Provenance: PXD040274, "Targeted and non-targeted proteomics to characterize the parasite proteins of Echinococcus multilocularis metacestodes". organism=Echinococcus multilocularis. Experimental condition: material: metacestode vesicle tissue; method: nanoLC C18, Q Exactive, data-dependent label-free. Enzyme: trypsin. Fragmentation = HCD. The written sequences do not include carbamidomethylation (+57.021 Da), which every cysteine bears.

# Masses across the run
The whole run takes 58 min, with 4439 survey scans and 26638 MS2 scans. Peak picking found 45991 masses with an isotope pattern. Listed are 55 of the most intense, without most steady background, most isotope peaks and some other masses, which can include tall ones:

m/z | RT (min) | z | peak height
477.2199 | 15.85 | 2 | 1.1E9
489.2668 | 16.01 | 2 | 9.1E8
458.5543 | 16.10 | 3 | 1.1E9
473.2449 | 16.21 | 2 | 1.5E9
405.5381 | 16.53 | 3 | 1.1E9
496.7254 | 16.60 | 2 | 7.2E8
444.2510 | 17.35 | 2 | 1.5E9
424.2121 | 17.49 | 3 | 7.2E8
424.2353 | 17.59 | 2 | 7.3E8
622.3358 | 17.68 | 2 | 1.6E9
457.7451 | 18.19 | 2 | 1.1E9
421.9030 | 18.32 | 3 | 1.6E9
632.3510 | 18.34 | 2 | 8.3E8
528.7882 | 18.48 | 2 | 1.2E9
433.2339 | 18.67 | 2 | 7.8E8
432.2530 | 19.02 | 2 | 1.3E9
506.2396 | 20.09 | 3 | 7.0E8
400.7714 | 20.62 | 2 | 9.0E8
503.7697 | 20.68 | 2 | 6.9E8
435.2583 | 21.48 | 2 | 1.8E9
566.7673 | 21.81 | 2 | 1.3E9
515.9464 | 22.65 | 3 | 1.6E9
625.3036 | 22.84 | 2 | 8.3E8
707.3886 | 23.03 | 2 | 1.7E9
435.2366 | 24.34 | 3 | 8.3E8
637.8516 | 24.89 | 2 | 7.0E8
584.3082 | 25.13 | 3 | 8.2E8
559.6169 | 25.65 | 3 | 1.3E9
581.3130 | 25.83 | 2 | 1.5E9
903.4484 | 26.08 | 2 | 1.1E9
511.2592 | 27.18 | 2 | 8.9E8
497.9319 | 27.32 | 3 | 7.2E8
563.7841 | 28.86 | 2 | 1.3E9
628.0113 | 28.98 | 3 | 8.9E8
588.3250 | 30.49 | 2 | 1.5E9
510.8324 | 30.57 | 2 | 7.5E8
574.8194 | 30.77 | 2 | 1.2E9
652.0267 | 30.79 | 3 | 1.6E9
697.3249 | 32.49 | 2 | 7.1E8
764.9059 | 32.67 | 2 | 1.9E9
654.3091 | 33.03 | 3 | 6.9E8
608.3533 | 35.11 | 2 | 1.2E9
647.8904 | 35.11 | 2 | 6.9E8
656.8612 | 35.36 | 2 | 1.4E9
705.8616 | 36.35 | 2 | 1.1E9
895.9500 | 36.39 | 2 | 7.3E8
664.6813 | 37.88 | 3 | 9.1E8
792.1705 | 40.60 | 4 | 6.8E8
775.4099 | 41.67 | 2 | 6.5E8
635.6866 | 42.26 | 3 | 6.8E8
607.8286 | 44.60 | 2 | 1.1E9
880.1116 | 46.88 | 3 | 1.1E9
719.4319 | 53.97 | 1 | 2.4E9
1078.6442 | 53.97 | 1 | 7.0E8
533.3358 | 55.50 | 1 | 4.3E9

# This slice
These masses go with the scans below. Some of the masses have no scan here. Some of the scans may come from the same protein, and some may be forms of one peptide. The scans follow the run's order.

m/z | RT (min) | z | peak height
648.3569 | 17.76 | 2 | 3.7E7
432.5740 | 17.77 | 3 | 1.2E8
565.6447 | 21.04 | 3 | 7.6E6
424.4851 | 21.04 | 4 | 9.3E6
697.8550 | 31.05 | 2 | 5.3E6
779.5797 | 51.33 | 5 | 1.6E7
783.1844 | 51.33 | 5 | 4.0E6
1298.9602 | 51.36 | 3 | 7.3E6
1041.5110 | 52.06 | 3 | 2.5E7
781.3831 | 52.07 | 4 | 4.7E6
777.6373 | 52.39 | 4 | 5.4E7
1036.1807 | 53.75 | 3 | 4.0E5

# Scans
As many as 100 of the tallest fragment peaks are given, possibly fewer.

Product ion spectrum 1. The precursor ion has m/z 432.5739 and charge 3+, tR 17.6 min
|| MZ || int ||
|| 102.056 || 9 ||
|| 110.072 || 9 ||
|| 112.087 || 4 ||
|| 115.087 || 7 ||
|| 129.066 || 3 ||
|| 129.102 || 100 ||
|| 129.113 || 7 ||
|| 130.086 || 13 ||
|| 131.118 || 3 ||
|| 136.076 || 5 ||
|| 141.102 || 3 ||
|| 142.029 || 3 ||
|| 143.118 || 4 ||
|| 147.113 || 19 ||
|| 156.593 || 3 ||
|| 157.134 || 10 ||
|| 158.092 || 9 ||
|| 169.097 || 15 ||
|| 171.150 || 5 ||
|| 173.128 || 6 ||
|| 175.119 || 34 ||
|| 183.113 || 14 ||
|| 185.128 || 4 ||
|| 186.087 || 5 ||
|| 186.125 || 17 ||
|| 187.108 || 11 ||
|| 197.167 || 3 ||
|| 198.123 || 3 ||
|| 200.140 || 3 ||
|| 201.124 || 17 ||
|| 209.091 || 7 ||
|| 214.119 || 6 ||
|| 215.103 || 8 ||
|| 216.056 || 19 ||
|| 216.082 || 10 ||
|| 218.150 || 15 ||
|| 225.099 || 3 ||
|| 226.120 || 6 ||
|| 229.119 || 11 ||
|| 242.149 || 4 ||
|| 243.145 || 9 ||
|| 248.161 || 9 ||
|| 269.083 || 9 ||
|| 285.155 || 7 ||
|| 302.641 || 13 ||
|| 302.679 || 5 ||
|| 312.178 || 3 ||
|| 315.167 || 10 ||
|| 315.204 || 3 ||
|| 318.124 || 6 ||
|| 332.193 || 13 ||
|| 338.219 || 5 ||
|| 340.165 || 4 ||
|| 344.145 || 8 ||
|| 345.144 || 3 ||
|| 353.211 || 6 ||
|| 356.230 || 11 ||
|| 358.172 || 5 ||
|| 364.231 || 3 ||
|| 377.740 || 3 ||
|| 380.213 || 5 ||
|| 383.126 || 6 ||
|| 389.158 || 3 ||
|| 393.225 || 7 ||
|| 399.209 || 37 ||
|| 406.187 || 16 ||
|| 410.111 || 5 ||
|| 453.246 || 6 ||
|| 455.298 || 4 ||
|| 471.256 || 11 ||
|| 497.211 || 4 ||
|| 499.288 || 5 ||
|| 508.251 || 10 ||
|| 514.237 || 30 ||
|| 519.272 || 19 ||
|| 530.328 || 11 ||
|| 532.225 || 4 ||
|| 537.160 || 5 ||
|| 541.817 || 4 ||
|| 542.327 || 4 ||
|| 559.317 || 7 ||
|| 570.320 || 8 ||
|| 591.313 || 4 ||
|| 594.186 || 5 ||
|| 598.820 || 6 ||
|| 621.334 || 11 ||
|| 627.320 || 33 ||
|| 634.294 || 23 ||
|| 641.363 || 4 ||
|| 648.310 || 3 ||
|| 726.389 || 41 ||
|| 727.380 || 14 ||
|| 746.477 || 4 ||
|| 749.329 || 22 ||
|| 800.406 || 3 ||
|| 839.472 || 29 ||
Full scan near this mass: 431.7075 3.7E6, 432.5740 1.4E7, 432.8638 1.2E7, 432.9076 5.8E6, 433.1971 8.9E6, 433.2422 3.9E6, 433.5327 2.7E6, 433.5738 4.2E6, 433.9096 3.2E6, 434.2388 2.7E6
Candidates, best first:
* VDGGKLVIDSHR, probability 0.99
From: Glyceraldehyde-3-phosphate dehydrogenase (Q27652)
Fragment annotation:
y_6+: 726.39
y_3+: 399.21
y_1+: 175.12
y_5+: 627.32
y_4+: 514.24
y_7+: 839.47
internal GGKL: 356.23
a_2+: 187.11
y_1-NH3+: 158.09
internal GGK: 243.15
imm(H): 110.07
b_6+: 570.32
b_2+: 215.10
imm(R): 129.11
y_11++: 598.82
internal DGGK: 358.17
imm(R-NH3): 112.09
y_4-NH3+: 497.21
a_6+: 542.33
y_2++: 156.59
y_2+: 312.18
Probably mixed in: LDDIACR, charge 2, m/z 431.71; its peaks: b_2+ 229.12, b_3+ 344.15, y_3+ 406.19, y_4+ 519.27, y_5+ 634.29, y_6+ 749.33

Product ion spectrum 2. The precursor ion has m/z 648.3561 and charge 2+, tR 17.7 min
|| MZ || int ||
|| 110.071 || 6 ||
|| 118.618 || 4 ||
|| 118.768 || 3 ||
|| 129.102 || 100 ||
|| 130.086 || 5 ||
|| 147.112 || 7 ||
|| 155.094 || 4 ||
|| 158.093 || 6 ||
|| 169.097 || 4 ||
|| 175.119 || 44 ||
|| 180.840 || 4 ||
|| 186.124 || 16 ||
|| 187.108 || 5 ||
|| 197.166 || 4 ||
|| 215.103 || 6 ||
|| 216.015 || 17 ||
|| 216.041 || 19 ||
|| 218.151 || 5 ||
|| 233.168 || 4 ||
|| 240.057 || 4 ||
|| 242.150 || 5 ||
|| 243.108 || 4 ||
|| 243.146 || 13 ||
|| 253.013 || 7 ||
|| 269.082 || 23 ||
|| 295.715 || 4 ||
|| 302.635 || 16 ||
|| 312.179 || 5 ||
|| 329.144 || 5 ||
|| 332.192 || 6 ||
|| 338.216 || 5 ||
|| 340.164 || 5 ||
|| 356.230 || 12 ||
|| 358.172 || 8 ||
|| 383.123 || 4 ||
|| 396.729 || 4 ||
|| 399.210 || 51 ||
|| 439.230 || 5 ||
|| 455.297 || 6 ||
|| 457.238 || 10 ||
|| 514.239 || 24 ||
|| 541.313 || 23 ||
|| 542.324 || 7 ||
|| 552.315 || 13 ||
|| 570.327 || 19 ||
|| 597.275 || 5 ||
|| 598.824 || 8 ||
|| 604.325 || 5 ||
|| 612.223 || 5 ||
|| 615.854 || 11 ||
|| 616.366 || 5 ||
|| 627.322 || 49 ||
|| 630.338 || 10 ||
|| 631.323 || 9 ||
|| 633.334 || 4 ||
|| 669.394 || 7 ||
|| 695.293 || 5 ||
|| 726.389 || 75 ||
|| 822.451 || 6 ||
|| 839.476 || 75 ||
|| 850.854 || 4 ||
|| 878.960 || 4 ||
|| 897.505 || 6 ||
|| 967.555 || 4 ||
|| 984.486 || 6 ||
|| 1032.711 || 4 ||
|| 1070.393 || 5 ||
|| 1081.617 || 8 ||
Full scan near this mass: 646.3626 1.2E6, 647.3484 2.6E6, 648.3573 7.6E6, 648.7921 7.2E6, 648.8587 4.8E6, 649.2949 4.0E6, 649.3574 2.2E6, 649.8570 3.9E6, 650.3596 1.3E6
The same neutral mass as scan 1, in a different charge state and at about the same time. Recurring here: scan 1's y_1+, y_2+, y_3+, y_4+, y_5+, y_6+, y_7+ and y_11++.
Candidates, best first:
* VDGGKLVIDSHR, probability 0.99
From: Glyceraldehyde-3-phosphate dehydrogenase (Q27652)
Fragment annotation:
y_6+: 726.39
y_7+: 839.48
y_3+: 399.21
y_5+: 627.32
y_1+: 175.12
y_4+: 514.24
y_10++: 541.31
b_6+: 570.33
internal GK: 186.12
internal GGK: 243.15
b_6-H2O+: 552.32
internal GGKL: 356.23
b_5+: 457.24
y_11++: 598.82
internal DGGK: 358.17
y_10+: 1081.62
b_7+: 669.39
b_2+: 215.10
imm(H): 110.07
y_1-NH3+: 158.09
y_7-NH3+: 822.45
b_9+: 897.51
a_2+: 187.11
b_5-H2O+: 439.23
b_4+: 329.14
y_2+: 312.18

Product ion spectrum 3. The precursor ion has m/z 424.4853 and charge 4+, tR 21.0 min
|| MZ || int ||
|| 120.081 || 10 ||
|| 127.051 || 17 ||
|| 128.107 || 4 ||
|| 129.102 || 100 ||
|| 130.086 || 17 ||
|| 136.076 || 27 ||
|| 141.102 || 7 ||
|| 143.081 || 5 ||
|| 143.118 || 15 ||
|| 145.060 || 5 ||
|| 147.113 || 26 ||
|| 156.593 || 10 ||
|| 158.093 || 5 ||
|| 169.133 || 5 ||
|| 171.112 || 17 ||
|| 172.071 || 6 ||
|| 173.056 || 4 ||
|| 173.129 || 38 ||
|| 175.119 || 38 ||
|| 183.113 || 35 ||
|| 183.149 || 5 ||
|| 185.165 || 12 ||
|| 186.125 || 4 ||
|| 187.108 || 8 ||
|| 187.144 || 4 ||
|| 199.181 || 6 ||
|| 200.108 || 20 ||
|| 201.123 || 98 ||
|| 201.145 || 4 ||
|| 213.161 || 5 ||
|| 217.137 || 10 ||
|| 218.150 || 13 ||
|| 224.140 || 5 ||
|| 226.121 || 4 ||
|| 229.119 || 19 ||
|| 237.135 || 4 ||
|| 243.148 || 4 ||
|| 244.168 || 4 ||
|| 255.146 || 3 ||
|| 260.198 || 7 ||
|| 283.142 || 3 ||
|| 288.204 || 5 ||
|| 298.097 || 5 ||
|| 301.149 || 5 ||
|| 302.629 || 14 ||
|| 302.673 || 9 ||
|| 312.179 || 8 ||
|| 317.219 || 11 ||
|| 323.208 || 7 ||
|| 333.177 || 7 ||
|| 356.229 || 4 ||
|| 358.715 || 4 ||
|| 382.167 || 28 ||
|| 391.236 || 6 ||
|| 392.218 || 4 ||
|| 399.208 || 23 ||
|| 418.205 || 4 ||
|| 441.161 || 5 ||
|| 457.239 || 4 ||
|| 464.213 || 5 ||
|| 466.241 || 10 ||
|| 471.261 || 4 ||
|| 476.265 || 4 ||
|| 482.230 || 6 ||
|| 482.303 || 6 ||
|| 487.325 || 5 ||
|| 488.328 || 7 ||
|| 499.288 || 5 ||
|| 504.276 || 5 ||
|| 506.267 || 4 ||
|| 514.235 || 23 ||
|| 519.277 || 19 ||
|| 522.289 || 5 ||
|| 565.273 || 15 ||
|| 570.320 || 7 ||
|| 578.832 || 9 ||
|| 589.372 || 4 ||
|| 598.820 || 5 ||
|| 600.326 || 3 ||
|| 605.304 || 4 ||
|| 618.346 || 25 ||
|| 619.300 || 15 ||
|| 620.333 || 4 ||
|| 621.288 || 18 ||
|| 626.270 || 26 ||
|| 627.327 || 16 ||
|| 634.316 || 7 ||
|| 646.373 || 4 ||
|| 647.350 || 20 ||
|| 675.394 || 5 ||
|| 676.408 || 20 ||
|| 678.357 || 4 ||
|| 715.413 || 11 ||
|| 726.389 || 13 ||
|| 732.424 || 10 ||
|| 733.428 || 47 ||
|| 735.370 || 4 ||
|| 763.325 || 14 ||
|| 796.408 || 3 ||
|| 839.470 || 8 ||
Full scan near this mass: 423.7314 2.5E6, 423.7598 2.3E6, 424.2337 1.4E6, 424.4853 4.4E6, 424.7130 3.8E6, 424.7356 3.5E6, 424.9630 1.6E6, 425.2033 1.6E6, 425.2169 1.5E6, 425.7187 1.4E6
Compared with scan 1, the neutral mass is about 399.21 Da heavier. Shared peaks include scan 1's y_2+, y_2++, y_3+, y_4+, y_5+, y_6+, y_7+ and y_11++.
Candidates, best first:
* GDVKVDGGKLVIDSHR, probability 0.99
From: Glyceraldehyde-3-phosphate dehydrogenase (Q27652)
Fragment annotation:
y_1+: 175.12
y_3+: 399.21
y_4+: 514.24
y_3++: 200.11
y_5+: 627.33
y_6+: 726.39
y_2++: 156.59
y_2+: 312.18
y_7+: 839.47
b_5+: 499.29
a_2+: 145.06
y_11++: 598.82
y_9-NH3++: 504.28
y_1-NH3+: 158.09
b_2+: 173.06
b_10-H2O++: 476.27

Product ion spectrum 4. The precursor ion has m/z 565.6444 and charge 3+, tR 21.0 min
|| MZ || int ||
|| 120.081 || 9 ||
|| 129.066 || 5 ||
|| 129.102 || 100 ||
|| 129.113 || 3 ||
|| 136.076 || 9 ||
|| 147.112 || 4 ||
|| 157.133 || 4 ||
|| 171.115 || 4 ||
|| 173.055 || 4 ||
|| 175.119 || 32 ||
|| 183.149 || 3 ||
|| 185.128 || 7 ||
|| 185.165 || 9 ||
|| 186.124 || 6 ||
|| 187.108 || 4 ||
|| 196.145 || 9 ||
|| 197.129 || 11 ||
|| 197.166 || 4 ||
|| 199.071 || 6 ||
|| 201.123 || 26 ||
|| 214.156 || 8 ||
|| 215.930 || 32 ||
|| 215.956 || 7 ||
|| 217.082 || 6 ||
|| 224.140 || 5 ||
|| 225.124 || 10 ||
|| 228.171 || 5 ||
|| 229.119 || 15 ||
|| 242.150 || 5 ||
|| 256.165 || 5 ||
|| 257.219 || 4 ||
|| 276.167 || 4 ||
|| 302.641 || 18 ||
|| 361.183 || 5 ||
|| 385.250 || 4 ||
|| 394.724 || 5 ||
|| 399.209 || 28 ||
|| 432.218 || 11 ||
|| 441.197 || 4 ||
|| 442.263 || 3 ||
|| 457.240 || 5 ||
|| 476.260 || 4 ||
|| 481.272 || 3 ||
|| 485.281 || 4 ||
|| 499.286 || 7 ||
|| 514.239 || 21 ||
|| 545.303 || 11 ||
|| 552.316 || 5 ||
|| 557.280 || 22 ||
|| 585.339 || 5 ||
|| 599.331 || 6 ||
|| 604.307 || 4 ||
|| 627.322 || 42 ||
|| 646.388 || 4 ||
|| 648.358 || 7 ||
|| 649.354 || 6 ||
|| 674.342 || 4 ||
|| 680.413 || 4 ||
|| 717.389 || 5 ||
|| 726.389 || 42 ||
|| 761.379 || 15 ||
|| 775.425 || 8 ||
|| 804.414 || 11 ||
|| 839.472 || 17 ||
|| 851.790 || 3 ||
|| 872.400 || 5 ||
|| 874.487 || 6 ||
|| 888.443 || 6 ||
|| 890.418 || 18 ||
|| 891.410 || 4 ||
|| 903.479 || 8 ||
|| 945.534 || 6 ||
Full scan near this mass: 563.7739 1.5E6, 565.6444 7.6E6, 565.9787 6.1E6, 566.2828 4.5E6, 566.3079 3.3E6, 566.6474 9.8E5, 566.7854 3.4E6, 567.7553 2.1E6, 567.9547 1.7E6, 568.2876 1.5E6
Same neutral mass as scan 3, in a different charge state and at about the same time. Recurring here: scan 3's b_2+, b_5+, y_1+, y_3+, y_4+, y_5+, y_6+ and y_7+.
Candidates, best first:
* GDVKVDGGKLVIDSHR, probability 0.99
From: Glyceraldehyde-3-phosphate dehydrogenase (Q27652)
Fragment annotation:
y_5+: 627.32
y_6+: 726.39
y_1+: 175.12
y_3+: 399.21
y_4+: 514.24
y_7+: 839.47
b_5+: 499.29
y_12++: 648.36
b_10-H2O++: 476.26
b_10++: 485.28
b_2+: 173.06
b_5-H2O+: 481.27
imm(R): 129.11
internal DVKV: 442.26
Probably mixed in: QLESELAGER, charge 2, m/z 566.29; its peaks: b_2+ 242.15, y_3+ 361.18, y_4+ 432.22, y_5+ 545.30, y_6+ 674.34, y_7+ 761.38, y_8+ 890.42

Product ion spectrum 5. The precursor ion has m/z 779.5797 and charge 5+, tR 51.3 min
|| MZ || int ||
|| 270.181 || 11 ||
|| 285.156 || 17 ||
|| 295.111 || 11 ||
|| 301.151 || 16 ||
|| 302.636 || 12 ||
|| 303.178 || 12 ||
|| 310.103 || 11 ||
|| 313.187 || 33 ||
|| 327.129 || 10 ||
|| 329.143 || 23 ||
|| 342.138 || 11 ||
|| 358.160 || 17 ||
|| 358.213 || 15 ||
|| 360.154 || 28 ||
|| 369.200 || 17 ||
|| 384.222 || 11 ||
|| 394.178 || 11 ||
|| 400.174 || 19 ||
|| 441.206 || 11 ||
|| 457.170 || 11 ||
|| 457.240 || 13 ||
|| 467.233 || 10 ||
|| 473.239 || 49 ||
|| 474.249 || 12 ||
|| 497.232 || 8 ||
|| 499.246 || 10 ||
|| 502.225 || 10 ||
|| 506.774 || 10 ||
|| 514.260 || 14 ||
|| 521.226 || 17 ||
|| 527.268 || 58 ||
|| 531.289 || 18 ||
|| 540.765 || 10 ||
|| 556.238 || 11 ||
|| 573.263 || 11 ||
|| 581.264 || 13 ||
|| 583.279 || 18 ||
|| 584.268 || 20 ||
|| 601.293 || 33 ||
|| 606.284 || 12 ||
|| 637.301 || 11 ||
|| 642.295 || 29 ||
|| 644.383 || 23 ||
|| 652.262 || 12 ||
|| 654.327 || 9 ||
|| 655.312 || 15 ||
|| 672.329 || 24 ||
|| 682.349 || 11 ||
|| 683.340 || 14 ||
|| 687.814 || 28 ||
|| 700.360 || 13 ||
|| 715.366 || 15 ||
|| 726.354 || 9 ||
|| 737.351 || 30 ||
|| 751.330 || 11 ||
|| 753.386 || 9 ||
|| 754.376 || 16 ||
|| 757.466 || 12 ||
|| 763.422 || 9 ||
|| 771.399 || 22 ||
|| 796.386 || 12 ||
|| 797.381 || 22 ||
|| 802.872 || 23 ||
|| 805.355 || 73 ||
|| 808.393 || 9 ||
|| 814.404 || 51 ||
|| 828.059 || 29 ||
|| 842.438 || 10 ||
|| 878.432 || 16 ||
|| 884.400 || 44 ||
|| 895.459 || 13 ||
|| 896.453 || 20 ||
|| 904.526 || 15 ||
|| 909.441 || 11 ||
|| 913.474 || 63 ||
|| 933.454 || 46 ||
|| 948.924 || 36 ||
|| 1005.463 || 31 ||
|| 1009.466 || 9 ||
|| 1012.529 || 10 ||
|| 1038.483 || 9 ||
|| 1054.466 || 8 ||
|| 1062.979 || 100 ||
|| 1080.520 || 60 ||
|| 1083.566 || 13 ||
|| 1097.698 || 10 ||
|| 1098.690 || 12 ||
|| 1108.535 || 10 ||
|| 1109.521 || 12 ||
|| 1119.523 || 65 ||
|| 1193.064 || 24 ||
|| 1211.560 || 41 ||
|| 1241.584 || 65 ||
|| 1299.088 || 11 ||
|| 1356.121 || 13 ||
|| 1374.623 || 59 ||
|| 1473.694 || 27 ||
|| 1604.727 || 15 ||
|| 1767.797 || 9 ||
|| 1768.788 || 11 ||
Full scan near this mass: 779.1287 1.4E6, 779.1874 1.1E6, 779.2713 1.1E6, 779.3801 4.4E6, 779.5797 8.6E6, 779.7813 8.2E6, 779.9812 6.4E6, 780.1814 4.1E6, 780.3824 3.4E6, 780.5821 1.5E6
Candidates, best first:
* AAVASNSVNVVAVNDPFIDLEYMVYMFKYDSAHGR isolated at M+1, probability 0.98
From: Glyceraldehyde-3-phosphate dehydrogenase (Q27652)
Fragment annotation:
y_17++: 1062.98
y_7+: 805.36
y_18++: 1119.52
y_20++: 1241.58
b_10+: 913.47
y_9+: 1080.52
y_11+: 1374.62
y_5+: 527.27
b_9+: 814.40
internal DPFI: 473.24
y_8+: 933.45
y_14++: 884.40
y_10+: 1211.56
y_15++: 948.92
b_7+: 601.29
b_4+: 313.19
y_16++: 1005.46
y_12++: 737.35
y_20+++: 828.06
y_6+: 642.30
y_11++: 687.81
internal DPF: 360.15
y_12+: 1473.69
y_19++: 1193.06
internal VND: 329.14
y_13++: 802.87
b_9-NH3+: 797.38
b_7-NH3+: 584.27
b_10-NH3+: 896.45
b_7-H2O+: 583.28
internal DLEY: 521.23
internal AVN: 285.16
internal DLE: 358.16
y_3+: 369.20
internal NSV: 301.15
internal PFIDLE: 715.37
internal PFI: 358.21
y_13+: 1604.73
b_6+: 514.26
b_8-NH3+: 683.34
b_8+: 700.36
y_22++: 1356.12
b_10-H2O+: 895.46
b_12+: 1083.57
y_10++: 606.28
b_9-H2O+: 796.39
internal YM: 295.11
y_7-H2O++: 394.18
internal NVVA: 384.22
y_21++: 1299.09
b_8-H2O+: 682.35
internal VVA: 270.18
y_14+ M+1: 1768.79
y_9++: 540.77
b_11+: 1012.53
y_8++: 467.23
internal NDP: 327.13
y_14+: 1767.80
y_17-NH3++: 1054.47
b_6-NH3+: 497.23

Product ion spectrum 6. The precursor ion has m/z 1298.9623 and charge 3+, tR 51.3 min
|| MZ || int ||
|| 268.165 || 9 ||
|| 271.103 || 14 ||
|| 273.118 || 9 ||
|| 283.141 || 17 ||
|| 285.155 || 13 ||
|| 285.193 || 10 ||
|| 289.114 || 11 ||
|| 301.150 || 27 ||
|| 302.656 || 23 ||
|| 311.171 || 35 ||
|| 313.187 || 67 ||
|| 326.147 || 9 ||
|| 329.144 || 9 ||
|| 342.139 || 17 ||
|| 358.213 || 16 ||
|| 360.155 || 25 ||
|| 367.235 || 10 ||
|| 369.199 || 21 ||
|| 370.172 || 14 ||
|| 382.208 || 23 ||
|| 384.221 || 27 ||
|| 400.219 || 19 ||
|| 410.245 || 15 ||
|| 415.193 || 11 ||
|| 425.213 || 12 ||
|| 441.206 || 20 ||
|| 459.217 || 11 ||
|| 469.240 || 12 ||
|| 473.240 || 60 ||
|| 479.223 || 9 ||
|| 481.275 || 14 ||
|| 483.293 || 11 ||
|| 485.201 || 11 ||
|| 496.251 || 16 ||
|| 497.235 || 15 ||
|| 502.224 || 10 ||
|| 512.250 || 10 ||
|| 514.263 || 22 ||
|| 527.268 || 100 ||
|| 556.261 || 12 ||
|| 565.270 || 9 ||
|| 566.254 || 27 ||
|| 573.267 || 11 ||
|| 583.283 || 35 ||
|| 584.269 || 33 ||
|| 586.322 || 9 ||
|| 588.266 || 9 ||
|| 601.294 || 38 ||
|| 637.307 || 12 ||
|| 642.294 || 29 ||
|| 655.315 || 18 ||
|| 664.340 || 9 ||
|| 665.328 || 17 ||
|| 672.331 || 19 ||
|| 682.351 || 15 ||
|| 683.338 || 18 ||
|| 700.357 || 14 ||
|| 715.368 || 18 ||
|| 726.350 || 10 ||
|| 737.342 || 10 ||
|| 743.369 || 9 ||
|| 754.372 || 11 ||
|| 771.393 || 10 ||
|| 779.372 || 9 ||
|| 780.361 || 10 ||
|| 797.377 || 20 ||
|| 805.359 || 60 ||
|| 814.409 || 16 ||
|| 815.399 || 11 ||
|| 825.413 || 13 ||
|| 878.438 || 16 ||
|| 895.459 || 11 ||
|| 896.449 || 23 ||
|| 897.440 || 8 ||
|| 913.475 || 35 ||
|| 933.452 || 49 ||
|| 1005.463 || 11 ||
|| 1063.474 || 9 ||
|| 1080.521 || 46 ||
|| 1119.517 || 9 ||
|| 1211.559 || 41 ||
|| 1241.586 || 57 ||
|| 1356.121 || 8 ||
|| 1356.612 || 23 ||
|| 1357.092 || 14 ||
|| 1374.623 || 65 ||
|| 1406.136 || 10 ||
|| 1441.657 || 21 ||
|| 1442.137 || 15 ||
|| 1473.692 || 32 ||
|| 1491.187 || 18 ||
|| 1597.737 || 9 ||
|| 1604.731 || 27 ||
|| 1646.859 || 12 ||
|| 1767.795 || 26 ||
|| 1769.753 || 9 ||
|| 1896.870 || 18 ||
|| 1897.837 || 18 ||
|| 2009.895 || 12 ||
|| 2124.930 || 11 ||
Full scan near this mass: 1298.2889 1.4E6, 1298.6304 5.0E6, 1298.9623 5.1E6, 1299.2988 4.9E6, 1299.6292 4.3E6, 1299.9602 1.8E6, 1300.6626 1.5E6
Candidates, best first:
* AAVASNSVNVVAVN[+0.9840]DPFIDLEYMVYMFKYDSAHGR isolated at M+1, probability 0.90
From: Glyceraldehyde-3-phosphate dehydrogenase (Q27652)
Fragment annotation:
y_5+: 527.27
b_4+: 313.19
y_11+: 1374.62
internal DPFI: 473.24
y_7+: 805.36
y_20++: 1241.59
y_8+: 933.45
y_9+: 1080.52
y_10+: 1211.56
b_7+: 601.29
b_7-H2O+: 583.28
b_10+: 913.48
b_7-NH3+: 584.27
y_12+: 1473.69
y_6+: 642.29
y_13+: 1604.73
internal NVVA: 384.22
internal NSV: 301.15
y_14+: 1767.80
internal DPF: 360.16
y_22++: 1356.61
b_5-H2O+: 382.21
b_10-NH3+: 896.45
b_6+: 514.26
y_24++: 1441.66
y_3+: 369.20
b_9-NH3+: 797.38
b_5+: 400.22
b_8-NH3+: 683.34
internal PFIDLE: 715.37
y_25++: 1491.19
internal NSV-H2O: 283.14
b_9+: 814.41
internal PFI: 358.21
b_6-H2O+: 496.25
b_8-H2O+: 682.35
b_6-NH3+: 497.24
b_8+: 700.36
internal SNS-H2O: 271.10
y_16++: 1005.46
internal SNS: 289.11
y_17+: 2124.93
internal NSVN: 415.19
b_10-H2O+: 895.46
y_12++: 737.34
a_4+: 285.19
y_23++: 1406.14
internal PFIDL: 586.32
y_18++: 1119.52
internal ASN: 273.12
y_27++: 1597.74

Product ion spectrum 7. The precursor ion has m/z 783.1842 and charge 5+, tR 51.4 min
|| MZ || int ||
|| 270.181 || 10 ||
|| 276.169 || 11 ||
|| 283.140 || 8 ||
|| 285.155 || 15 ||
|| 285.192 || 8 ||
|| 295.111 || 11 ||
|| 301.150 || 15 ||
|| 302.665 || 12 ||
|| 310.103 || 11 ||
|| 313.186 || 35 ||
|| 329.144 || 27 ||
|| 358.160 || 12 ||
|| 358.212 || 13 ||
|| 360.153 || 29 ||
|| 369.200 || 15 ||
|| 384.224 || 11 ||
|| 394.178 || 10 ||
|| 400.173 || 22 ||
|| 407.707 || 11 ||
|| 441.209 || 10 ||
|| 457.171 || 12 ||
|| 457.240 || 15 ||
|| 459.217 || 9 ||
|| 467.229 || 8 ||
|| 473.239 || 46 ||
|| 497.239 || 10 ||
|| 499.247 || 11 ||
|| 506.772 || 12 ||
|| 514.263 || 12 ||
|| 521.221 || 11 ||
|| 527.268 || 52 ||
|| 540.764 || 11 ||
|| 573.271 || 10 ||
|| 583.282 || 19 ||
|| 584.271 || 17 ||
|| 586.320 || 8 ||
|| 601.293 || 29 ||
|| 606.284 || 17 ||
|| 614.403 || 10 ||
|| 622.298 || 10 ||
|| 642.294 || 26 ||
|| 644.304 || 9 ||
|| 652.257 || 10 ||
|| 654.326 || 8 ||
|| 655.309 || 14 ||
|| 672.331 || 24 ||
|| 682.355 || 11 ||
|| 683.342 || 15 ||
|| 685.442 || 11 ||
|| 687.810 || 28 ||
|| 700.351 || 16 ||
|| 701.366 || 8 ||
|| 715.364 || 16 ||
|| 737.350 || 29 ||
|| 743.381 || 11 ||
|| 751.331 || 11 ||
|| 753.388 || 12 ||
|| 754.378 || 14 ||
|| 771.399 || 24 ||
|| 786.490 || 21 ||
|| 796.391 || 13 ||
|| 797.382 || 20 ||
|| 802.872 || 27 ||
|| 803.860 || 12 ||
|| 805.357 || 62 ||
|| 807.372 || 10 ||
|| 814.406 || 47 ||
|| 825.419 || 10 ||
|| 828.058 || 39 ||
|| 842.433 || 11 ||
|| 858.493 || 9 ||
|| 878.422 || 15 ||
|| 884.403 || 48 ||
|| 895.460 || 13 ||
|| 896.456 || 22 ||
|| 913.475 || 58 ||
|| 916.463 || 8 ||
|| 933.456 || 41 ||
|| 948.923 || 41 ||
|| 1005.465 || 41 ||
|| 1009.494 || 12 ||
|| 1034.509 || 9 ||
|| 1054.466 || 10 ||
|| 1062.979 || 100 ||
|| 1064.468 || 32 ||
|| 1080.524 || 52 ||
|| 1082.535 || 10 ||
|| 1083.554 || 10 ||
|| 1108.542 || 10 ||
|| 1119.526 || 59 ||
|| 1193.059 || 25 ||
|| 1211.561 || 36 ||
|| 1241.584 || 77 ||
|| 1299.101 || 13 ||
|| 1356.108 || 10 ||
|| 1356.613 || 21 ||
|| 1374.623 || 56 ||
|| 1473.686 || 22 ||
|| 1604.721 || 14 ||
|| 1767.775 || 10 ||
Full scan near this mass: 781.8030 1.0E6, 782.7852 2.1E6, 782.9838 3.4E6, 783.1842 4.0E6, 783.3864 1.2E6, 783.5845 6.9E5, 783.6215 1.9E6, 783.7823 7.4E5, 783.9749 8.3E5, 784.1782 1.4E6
Candidates, best first:
* AAVASNSVNVVAVNDP[+15.9949]FIDLEYMVYMFKYDSAHGR isolated at M+3, probability 0.99
From: Glyceraldehyde-3-phosphate dehydrogenase (Q27652)
Fragment annotation:
y_17++: 1062.98
y_7+: 805.36
y_18++: 1119.53
b_10+: 913.48
y_11+: 1374.62
y_5+: 527.27
y_9+: 1080.52
y_14++: 884.40
b_9+: 814.41
y_16++: 1005.47
y_8+: 933.46
y_15++: 948.92
y_10+: 1211.56
b_4+: 313.19
b_7+: 601.29
y_12++: 737.35
internal ASNS: 360.15
y_11++: 687.81
internal VND: 329.14
y_13++: 802.87
y_6+: 642.29
y_19++: 1193.06
y_12+: 1473.69
b_10-H2O+ M+1: 896.46
y_11-H2O+: 1356.61
b_9-NH3+: 797.38
b_7-H2O+: 583.28
b_7-NH3+: 584.27
y_10++: 606.28
internal AVN: 285.16
b_8-NH3+: 683.34
internal NSV: 301.15
y_3+: 369.20
y_13+: 1604.72
b_10-H2O+: 895.46
b_9-H2O+: 796.39
internal DLE: 358.16
b_6+: 514.26
internal YM: 295.11
internal FK: 276.17
internal NVVA: 384.22
b_8-H2O+: 682.36
y_9++: 540.76
internal DLEY: 521.22
internal VVA: 270.18
b_6-NH3+: 497.24
y_7-H2O++: 394.18
y_17-NH3++: 1054.47
a_4+: 285.19
internal NSV-H2O: 283.14
y_8++: 467.23

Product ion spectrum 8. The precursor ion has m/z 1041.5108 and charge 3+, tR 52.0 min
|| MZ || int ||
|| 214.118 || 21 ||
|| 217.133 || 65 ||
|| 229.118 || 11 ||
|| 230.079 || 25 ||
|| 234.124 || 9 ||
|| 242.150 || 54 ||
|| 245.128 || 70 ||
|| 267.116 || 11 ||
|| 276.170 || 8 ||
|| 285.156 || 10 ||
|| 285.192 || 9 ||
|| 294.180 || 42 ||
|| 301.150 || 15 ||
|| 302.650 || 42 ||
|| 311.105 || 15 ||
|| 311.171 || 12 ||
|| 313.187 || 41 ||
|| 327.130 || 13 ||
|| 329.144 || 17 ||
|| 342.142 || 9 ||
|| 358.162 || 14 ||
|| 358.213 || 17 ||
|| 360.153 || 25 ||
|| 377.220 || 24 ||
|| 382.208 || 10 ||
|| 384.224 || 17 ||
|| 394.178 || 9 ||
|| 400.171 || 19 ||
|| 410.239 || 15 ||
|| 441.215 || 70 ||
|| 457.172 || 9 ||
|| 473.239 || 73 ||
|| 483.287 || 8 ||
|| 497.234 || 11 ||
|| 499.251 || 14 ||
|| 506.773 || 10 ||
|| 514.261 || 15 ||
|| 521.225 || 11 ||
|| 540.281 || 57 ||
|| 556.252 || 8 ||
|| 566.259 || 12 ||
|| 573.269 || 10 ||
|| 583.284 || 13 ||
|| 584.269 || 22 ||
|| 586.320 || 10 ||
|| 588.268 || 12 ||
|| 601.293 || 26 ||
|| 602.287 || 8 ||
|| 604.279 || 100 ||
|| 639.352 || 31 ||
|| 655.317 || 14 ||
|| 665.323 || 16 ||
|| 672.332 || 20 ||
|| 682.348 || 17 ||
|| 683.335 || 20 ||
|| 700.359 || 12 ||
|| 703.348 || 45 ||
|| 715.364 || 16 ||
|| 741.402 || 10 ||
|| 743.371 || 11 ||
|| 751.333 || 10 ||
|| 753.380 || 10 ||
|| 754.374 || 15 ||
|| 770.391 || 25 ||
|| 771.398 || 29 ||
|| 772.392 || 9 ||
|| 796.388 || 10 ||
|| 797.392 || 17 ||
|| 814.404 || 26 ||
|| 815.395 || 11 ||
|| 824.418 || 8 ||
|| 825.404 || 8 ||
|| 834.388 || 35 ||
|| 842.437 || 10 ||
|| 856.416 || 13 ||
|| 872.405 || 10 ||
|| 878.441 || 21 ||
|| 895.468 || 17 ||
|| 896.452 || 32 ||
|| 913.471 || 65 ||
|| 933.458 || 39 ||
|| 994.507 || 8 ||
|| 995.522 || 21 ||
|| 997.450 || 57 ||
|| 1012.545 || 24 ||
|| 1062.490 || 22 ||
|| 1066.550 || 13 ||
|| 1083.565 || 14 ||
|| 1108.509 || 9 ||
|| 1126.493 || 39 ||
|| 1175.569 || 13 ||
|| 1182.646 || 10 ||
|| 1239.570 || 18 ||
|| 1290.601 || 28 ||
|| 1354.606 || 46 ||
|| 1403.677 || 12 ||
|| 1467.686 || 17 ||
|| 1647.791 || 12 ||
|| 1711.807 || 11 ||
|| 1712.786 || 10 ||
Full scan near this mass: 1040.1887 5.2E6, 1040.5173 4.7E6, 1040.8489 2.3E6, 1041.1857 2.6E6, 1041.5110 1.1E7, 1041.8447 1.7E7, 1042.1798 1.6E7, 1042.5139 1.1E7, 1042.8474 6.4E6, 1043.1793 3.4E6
Candidates, best first:
* AAVASNSVNVVAVNDPFIDLEYMVYM[+15.9949]FK, probability 0.99
From: Glyceraldehyde-3-phosphate dehydrogenase (Q27652)
Fragment annotation:
y_4+: 604.28
internal DPFI: 473.24
y_3+: 441.22
internal PF: 245.13
b_10+: 913.47
internal PF-CO: 217.13
y_7+: 997.45
y_4-CH4SO+: 540.28
b_3+: 242.15
y_10+: 1354.61
y_5+: 703.35
y_2+: 294.18
b_4+: 313.19
y_8+: 1126.49
y_7-CH4SO+: 933.46
y_6+: 834.39
b_10-NH3+: 896.45
y_5-CH4SO+: 639.35
y_10-CH4SO+: 1290.60
b_9+: 814.40
b_7+: 601.29
y_6-CH4SO+: 770.39
internal DPF: 360.15
internal ND: 230.08
b_11+: 1012.55
y_3-CH4SO+: 377.22
y_8-CH4SO+: 1062.49
b_7-NH3+: 584.27
internal VN: 214.12
b_11-NH3+: 995.52
b_8-NH3+: 683.34
y_9+: 1239.57
internal PFI: 358.21
b_8-H2O+: 682.35
b_10-H2O+: 895.47
internal VND: 329.14
internal NVVA: 384.22
y_11+: 1467.69
internal PFIDLE: 715.36
internal NSV: 301.15
b_6+: 514.26
internal YM[+15.9949]: 311.11
internal DLE: 358.16
b_7-H2O+: 583.28
b_12-NH3+: 1066.55
internal NDP: 327.13
b_8+: 700.36
b_6-NH3+: 497.23
y_13+: 1711.81
internal DLEY: 521.23
internal ID: 229.12
internal AVN: 285.16
internal PFIDL: 586.32
b_13+: 1182.65
b_9-H2O+: 796.39
b_5-H2O+: 382.21
internal YMV: 394.18
a_4+: 285.19
y_2-H2O+: 276.17

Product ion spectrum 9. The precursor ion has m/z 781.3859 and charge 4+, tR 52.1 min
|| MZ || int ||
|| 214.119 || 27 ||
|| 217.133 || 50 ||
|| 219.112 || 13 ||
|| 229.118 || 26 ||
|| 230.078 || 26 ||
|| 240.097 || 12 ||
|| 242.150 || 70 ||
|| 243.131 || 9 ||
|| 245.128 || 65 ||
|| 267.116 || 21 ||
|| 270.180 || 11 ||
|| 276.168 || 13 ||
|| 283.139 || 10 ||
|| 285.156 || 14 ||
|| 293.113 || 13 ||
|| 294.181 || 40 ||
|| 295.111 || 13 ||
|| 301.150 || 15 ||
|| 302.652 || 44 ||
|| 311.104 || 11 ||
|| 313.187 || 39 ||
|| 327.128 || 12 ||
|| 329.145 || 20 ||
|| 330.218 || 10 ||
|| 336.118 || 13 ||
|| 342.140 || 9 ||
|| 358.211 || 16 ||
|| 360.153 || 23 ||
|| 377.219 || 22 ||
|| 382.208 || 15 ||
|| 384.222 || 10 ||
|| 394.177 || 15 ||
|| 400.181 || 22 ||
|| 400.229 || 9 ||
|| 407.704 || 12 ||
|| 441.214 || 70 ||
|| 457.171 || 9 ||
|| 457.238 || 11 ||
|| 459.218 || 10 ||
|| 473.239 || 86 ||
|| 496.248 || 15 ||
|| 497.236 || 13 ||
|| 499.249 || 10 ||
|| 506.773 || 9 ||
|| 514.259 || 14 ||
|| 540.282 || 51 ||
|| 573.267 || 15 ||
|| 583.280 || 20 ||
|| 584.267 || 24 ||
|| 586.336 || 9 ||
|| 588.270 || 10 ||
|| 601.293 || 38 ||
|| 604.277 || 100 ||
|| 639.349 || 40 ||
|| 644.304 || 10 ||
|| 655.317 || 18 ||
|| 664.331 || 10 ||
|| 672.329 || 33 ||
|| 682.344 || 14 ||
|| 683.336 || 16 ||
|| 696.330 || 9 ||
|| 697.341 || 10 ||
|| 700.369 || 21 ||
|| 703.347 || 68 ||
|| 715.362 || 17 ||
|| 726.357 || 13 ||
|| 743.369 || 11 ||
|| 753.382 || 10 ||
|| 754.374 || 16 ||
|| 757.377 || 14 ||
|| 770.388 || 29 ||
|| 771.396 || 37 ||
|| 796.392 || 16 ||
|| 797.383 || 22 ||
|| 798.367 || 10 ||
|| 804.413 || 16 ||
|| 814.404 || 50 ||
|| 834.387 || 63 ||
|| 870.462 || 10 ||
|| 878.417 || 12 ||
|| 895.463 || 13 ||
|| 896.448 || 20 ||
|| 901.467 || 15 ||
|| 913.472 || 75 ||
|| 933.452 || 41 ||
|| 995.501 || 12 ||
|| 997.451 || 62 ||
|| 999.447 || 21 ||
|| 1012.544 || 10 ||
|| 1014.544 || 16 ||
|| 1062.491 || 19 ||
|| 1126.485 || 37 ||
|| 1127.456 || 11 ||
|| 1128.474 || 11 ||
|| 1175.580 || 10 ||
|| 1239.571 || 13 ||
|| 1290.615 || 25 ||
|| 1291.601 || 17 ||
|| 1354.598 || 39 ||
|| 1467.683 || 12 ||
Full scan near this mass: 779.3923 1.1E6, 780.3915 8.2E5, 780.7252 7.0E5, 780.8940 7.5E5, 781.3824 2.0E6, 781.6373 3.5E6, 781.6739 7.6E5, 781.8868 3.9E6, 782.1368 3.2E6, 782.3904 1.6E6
The same neutral mass as scan 8, at another charge and at about the same time. The peaks in common include that scan's y_4+, y_5+, y_6+, y_7+, y_8+, y_9+, y_10+ and y_11+.
Candidates, best first:
* AAVASNSVNVVAVNDPFIDLEYMVYM[+15.9949]FK, probability 0.99
From: Glyceraldehyde-3-phosphate dehydrogenase (Q27652)
Fragment annotation:
y_4+: 604.28
internal DPFI: 473.24
b_10+: 913.47
y_3+: 441.21
b_3+: 242.15
y_5+: 703.35
internal PF: 245.13
y_6+: 834.39
y_7+: 997.45
y_4-CH4SO+: 540.28
b_9+: 814.40
internal PF-CO: 217.13
y_7-CH4SO+: 933.45
y_5-CH4SO+: 639.35
y_2+: 294.18
b_4+: 313.19
y_10+: 1354.60
b_7+: 601.29
y_8+: 1126.49
y_6-CH4SO+: 770.39
internal VN: 214.12
internal ND: 230.08
internal ID: 229.12
b_7-NH3+: 584.27
internal DPF: 360.15
internal AVND: 400.18
b_9-NH3+: 797.38
y_3-CH4SO+: 377.22
internal YM-CO: 267.12
b_8+: 700.37
internal VND: 329.15
b_7-H2O+: 583.28
b_10-NH3+: 896.45
y_8-CH4SO+: 1062.49
internal PFIDLE: 715.36
b_8-NH3+: 683.34
internal PFI: 358.21
b_9-H2O+: 796.39
b_5-H2O+: 382.21
internal YMV: 394.18
internal NSV: 301.15
b_6-H2O+: 496.25
b_8-H2O+: 682.34
internal AVN: 285.16
b_6+: 514.26
internal EY: 293.11
b_10-H2O+: 895.46
b_6-NH3+: 497.24
y_9+: 1239.57
internal YM: 295.11
y_2-H2O+: 276.17
internal NDP: 327.13
y_11+: 1467.68
b_11-NH3+: 995.50
internal YM[+15.9949]: 311.10
internal VVA: 270.18
internal NSV-H2O: 283.14
b_11+: 1012.54
y_9-CH4SO+: 1175.58
internal NVVA: 384.22
internal LE: 243.13

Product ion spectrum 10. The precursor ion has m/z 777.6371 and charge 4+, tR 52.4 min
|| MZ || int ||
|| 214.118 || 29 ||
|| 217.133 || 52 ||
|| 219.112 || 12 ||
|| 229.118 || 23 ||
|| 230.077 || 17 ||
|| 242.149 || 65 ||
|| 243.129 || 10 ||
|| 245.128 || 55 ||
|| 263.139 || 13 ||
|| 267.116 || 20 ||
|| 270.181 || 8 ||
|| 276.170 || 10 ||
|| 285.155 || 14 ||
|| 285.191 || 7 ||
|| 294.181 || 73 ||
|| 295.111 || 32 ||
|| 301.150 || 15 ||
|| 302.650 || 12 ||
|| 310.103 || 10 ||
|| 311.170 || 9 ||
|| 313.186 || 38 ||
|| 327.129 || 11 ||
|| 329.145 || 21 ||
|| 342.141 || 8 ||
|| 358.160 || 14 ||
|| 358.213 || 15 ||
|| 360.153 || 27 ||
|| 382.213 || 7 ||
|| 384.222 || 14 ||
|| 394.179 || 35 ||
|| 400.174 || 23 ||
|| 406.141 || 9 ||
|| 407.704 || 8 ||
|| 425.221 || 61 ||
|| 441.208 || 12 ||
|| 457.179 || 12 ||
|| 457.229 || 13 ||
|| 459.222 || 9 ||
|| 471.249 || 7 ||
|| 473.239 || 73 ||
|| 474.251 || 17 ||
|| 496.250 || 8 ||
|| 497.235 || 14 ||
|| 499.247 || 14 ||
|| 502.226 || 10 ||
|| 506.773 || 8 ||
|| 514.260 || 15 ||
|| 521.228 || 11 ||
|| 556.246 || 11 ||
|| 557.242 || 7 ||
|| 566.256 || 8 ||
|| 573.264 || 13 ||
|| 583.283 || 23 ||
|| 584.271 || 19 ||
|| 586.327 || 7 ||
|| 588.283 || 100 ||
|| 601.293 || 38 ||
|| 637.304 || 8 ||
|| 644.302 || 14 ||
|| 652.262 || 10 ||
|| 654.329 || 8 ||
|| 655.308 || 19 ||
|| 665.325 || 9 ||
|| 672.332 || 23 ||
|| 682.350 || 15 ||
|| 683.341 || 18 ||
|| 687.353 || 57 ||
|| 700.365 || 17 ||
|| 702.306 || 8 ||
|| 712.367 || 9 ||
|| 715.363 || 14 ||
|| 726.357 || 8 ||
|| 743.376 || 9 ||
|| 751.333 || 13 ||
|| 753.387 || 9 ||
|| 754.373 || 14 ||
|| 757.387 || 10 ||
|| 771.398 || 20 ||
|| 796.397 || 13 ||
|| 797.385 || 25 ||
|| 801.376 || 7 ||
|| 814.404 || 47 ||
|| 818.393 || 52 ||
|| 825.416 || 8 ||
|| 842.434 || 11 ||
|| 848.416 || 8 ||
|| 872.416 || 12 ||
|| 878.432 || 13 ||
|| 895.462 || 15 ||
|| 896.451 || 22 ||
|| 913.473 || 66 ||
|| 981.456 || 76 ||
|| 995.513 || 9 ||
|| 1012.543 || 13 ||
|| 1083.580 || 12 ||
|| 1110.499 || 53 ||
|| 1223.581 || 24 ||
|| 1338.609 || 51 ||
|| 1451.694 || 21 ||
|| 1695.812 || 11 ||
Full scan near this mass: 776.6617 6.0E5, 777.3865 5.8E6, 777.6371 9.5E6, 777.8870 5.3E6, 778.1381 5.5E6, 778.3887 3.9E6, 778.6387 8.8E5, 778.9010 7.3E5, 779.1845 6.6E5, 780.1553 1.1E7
Candidates, best first:
* AAVASNSVNVVAVNDPFIDLEYMVYMFK isolated at M+1, probability 0.95
From: Glyceraldehyde-3-phosphate dehydrogenase (Q27652)
Fragment annotation:
y_4+: 588.28
y_7+: 981.46
internal DPFI: 473.24
y_2+: 294.18
b_10+: 913.47
b_3+: 242.15
y_3+: 425.22
y_5+: 687.35
internal PF: 245.13
y_8+: 1110.50
internal PF-CO: 217.13
y_6+: 818.39
y_10+: 1338.61
b_9+: 814.40
b_4+: 313.19
b_7+: 601.29
internal YMV: 394.18
internal YM: 295.11
internal VN: 214.12
internal DPF: 360.15
b_9-NH3+: 797.39
y_9+: 1223.58
internal ID: 229.12
b_7-H2O+: 583.28
b_10-NH3+: 896.45
internal VND: 329.15
y_11+: 1451.69
internal YM-CO: 267.12
b_7-NH3+: 584.27
b_8-NH3+: 683.34
b_8+: 700.37
internal ND: 230.08
internal PFI: 358.21
b_6+: 514.26
b_10-H2O+: 895.46
b_8-H2O+: 682.35
internal NSV: 301.15
internal AVN: 285.16
internal PFIDLE: 715.36
b_6-NH3+: 497.24
internal NVVA: 384.22
internal DLE: 358.16
b_9-H2O+: 796.40
internal VY: 263.14
b_11+: 1012.54
b_12+: 1083.58
y_13+: 1695.81
internal NDP: 327.13
y_2-H2O+: 276.17
b_11-NH3+: 995.51
b_6-H2O+: 496.25
y_11++: 726.36
y_13++: 848.42
internal VVA: 270.18
internal YMVY: 557.24
a_4+: 285.19
internal PFIDL: 586.33

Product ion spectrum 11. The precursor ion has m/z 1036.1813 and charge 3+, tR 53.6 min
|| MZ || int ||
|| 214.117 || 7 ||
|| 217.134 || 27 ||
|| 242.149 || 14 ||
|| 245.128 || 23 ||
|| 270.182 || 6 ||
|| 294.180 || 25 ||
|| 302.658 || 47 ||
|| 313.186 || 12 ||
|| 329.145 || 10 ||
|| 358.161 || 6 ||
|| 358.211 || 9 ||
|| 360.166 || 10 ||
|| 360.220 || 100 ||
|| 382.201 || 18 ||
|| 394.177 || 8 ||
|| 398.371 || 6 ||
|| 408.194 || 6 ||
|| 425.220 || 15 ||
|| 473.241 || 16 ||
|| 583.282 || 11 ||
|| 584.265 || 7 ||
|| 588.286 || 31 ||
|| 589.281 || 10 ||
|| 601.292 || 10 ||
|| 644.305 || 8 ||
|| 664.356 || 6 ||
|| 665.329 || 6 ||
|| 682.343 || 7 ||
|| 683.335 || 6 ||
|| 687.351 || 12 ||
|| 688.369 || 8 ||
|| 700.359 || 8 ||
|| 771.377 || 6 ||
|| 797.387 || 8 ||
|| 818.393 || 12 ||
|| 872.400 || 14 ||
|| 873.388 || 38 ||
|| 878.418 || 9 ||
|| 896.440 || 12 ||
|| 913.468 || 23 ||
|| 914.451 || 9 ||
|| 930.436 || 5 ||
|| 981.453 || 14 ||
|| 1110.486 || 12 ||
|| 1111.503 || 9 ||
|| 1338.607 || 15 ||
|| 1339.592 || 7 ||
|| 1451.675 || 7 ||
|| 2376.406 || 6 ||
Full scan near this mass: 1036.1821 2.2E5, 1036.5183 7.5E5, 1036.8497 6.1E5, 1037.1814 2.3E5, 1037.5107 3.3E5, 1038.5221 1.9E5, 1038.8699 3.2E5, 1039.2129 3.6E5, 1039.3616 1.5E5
Compared with scan 8, this peptide measures about 15.99 Da lighter. The peaks in common include that scan's b_3+, b_4+, b_7+, b_8+, b_10+ and y_2+. Shifted by that mass: that scan's y_3+ to 425.22, y_4+ to 588.29, y_5+ to 687.35, y_6+ to 818.39, y_7+ to 981.45.
Candidates, best first:
* AAVASNSVNVVAVNDPFIDLEYMVYMFK, probability 0.99
From: Glyceraldehyde-3-phosphate dehydrogenase (Q27652)
Fragment annotation:
y_4+: 588.29
y_2+: 294.18
b_10+: 913.47
internal DPFI: 473.24
y_3+: 425.22
y_10+: 1338.61
y_7+: 981.45
b_3+: 242.15
y_5+: 687.35
b_4+: 313.19
y_6+: 818.39
y_8+: 1110.49
b_10-NH3+: 896.44
b_7-H2O+: 583.28
internal VND: 329.15
b_7+: 601.29
internal PFI: 358.21
internal YMV: 394.18
b_8+: 700.36
b_7-NH3+: 584.27
b_8-H2O+: 682.34
y_3-NH3+: 408.19
internal VVA: 270.18
internal DLE: 358.16
b_8-NH3+: 683.34

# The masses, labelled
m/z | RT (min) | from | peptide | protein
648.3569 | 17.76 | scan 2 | VDGGKLVIDSHR | Glyceraldehyde-3-phosphate dehydrogenase (Q27652)
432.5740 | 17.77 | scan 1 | VDGGKLVIDSHR | Glyceraldehyde-3-phosphate dehydrogenase (Q27652)
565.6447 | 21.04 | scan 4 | GDVKVDGGKLVIDSHR | Glyceraldehyde-3-phosphate dehydrogenase (Q27652)
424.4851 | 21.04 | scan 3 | GDVKVDGGKLVIDSHR | Glyceraldehyde-3-phosphate dehydrogenase (Q27652)
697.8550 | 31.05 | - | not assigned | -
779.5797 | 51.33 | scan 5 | AAVASNSVNVVAVNDPFIDLEYMVYMFKYDSAHGR isolated at M+1 | Glyceraldehyde-3-phosphate dehydrogenase (Q27652)
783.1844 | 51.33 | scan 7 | AAVASNSVNVVAVNDP[+15.9949]FIDLEYMVYMFKYDSAHGR isolated at M+3 | Glyceraldehyde-3-phosphate dehydrogenase (Q27652)
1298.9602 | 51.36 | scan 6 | AAVASNSVNVVAVN[+0.9840]DPFIDLEYMVYMFKYDSAHGR isolated at M+1 | Glyceraldehyde-3-phosphate dehydrogenase (Q27652)
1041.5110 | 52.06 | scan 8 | AAVASNSVNVVAVNDPFIDLEYMVYM[+15.9949]FK | Glyceraldehyde-3-phosphate dehydrogenase (Q27652)
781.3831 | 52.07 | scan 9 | AAVASNSVNVVAVNDPFIDLEYMVYM[+15.9949]FK | Glyceraldehyde-3-phosphate dehydrogenase (Q27652)
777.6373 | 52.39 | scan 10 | AAVASNSVNVVAVNDPFIDLEYMVYMFK isolated at M+1 | Glyceraldehyde-3-phosphate dehydrogenase (Q27652)
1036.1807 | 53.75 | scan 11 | AAVASNSVNVVAVNDPFIDLEYMVYMFK | Glyceraldehyde-3-phosphate dehydrogenase (Q27652)

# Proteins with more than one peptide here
- Scans 1, 2, 3, 4, 5, 6, 7, 8, 9, 10 and 11: 4 peptides of Glyceraldehyde-3-phosphate dehydrogenase (Q27652). These scans cover residues 20-54 and 57-72 of its 336 residues.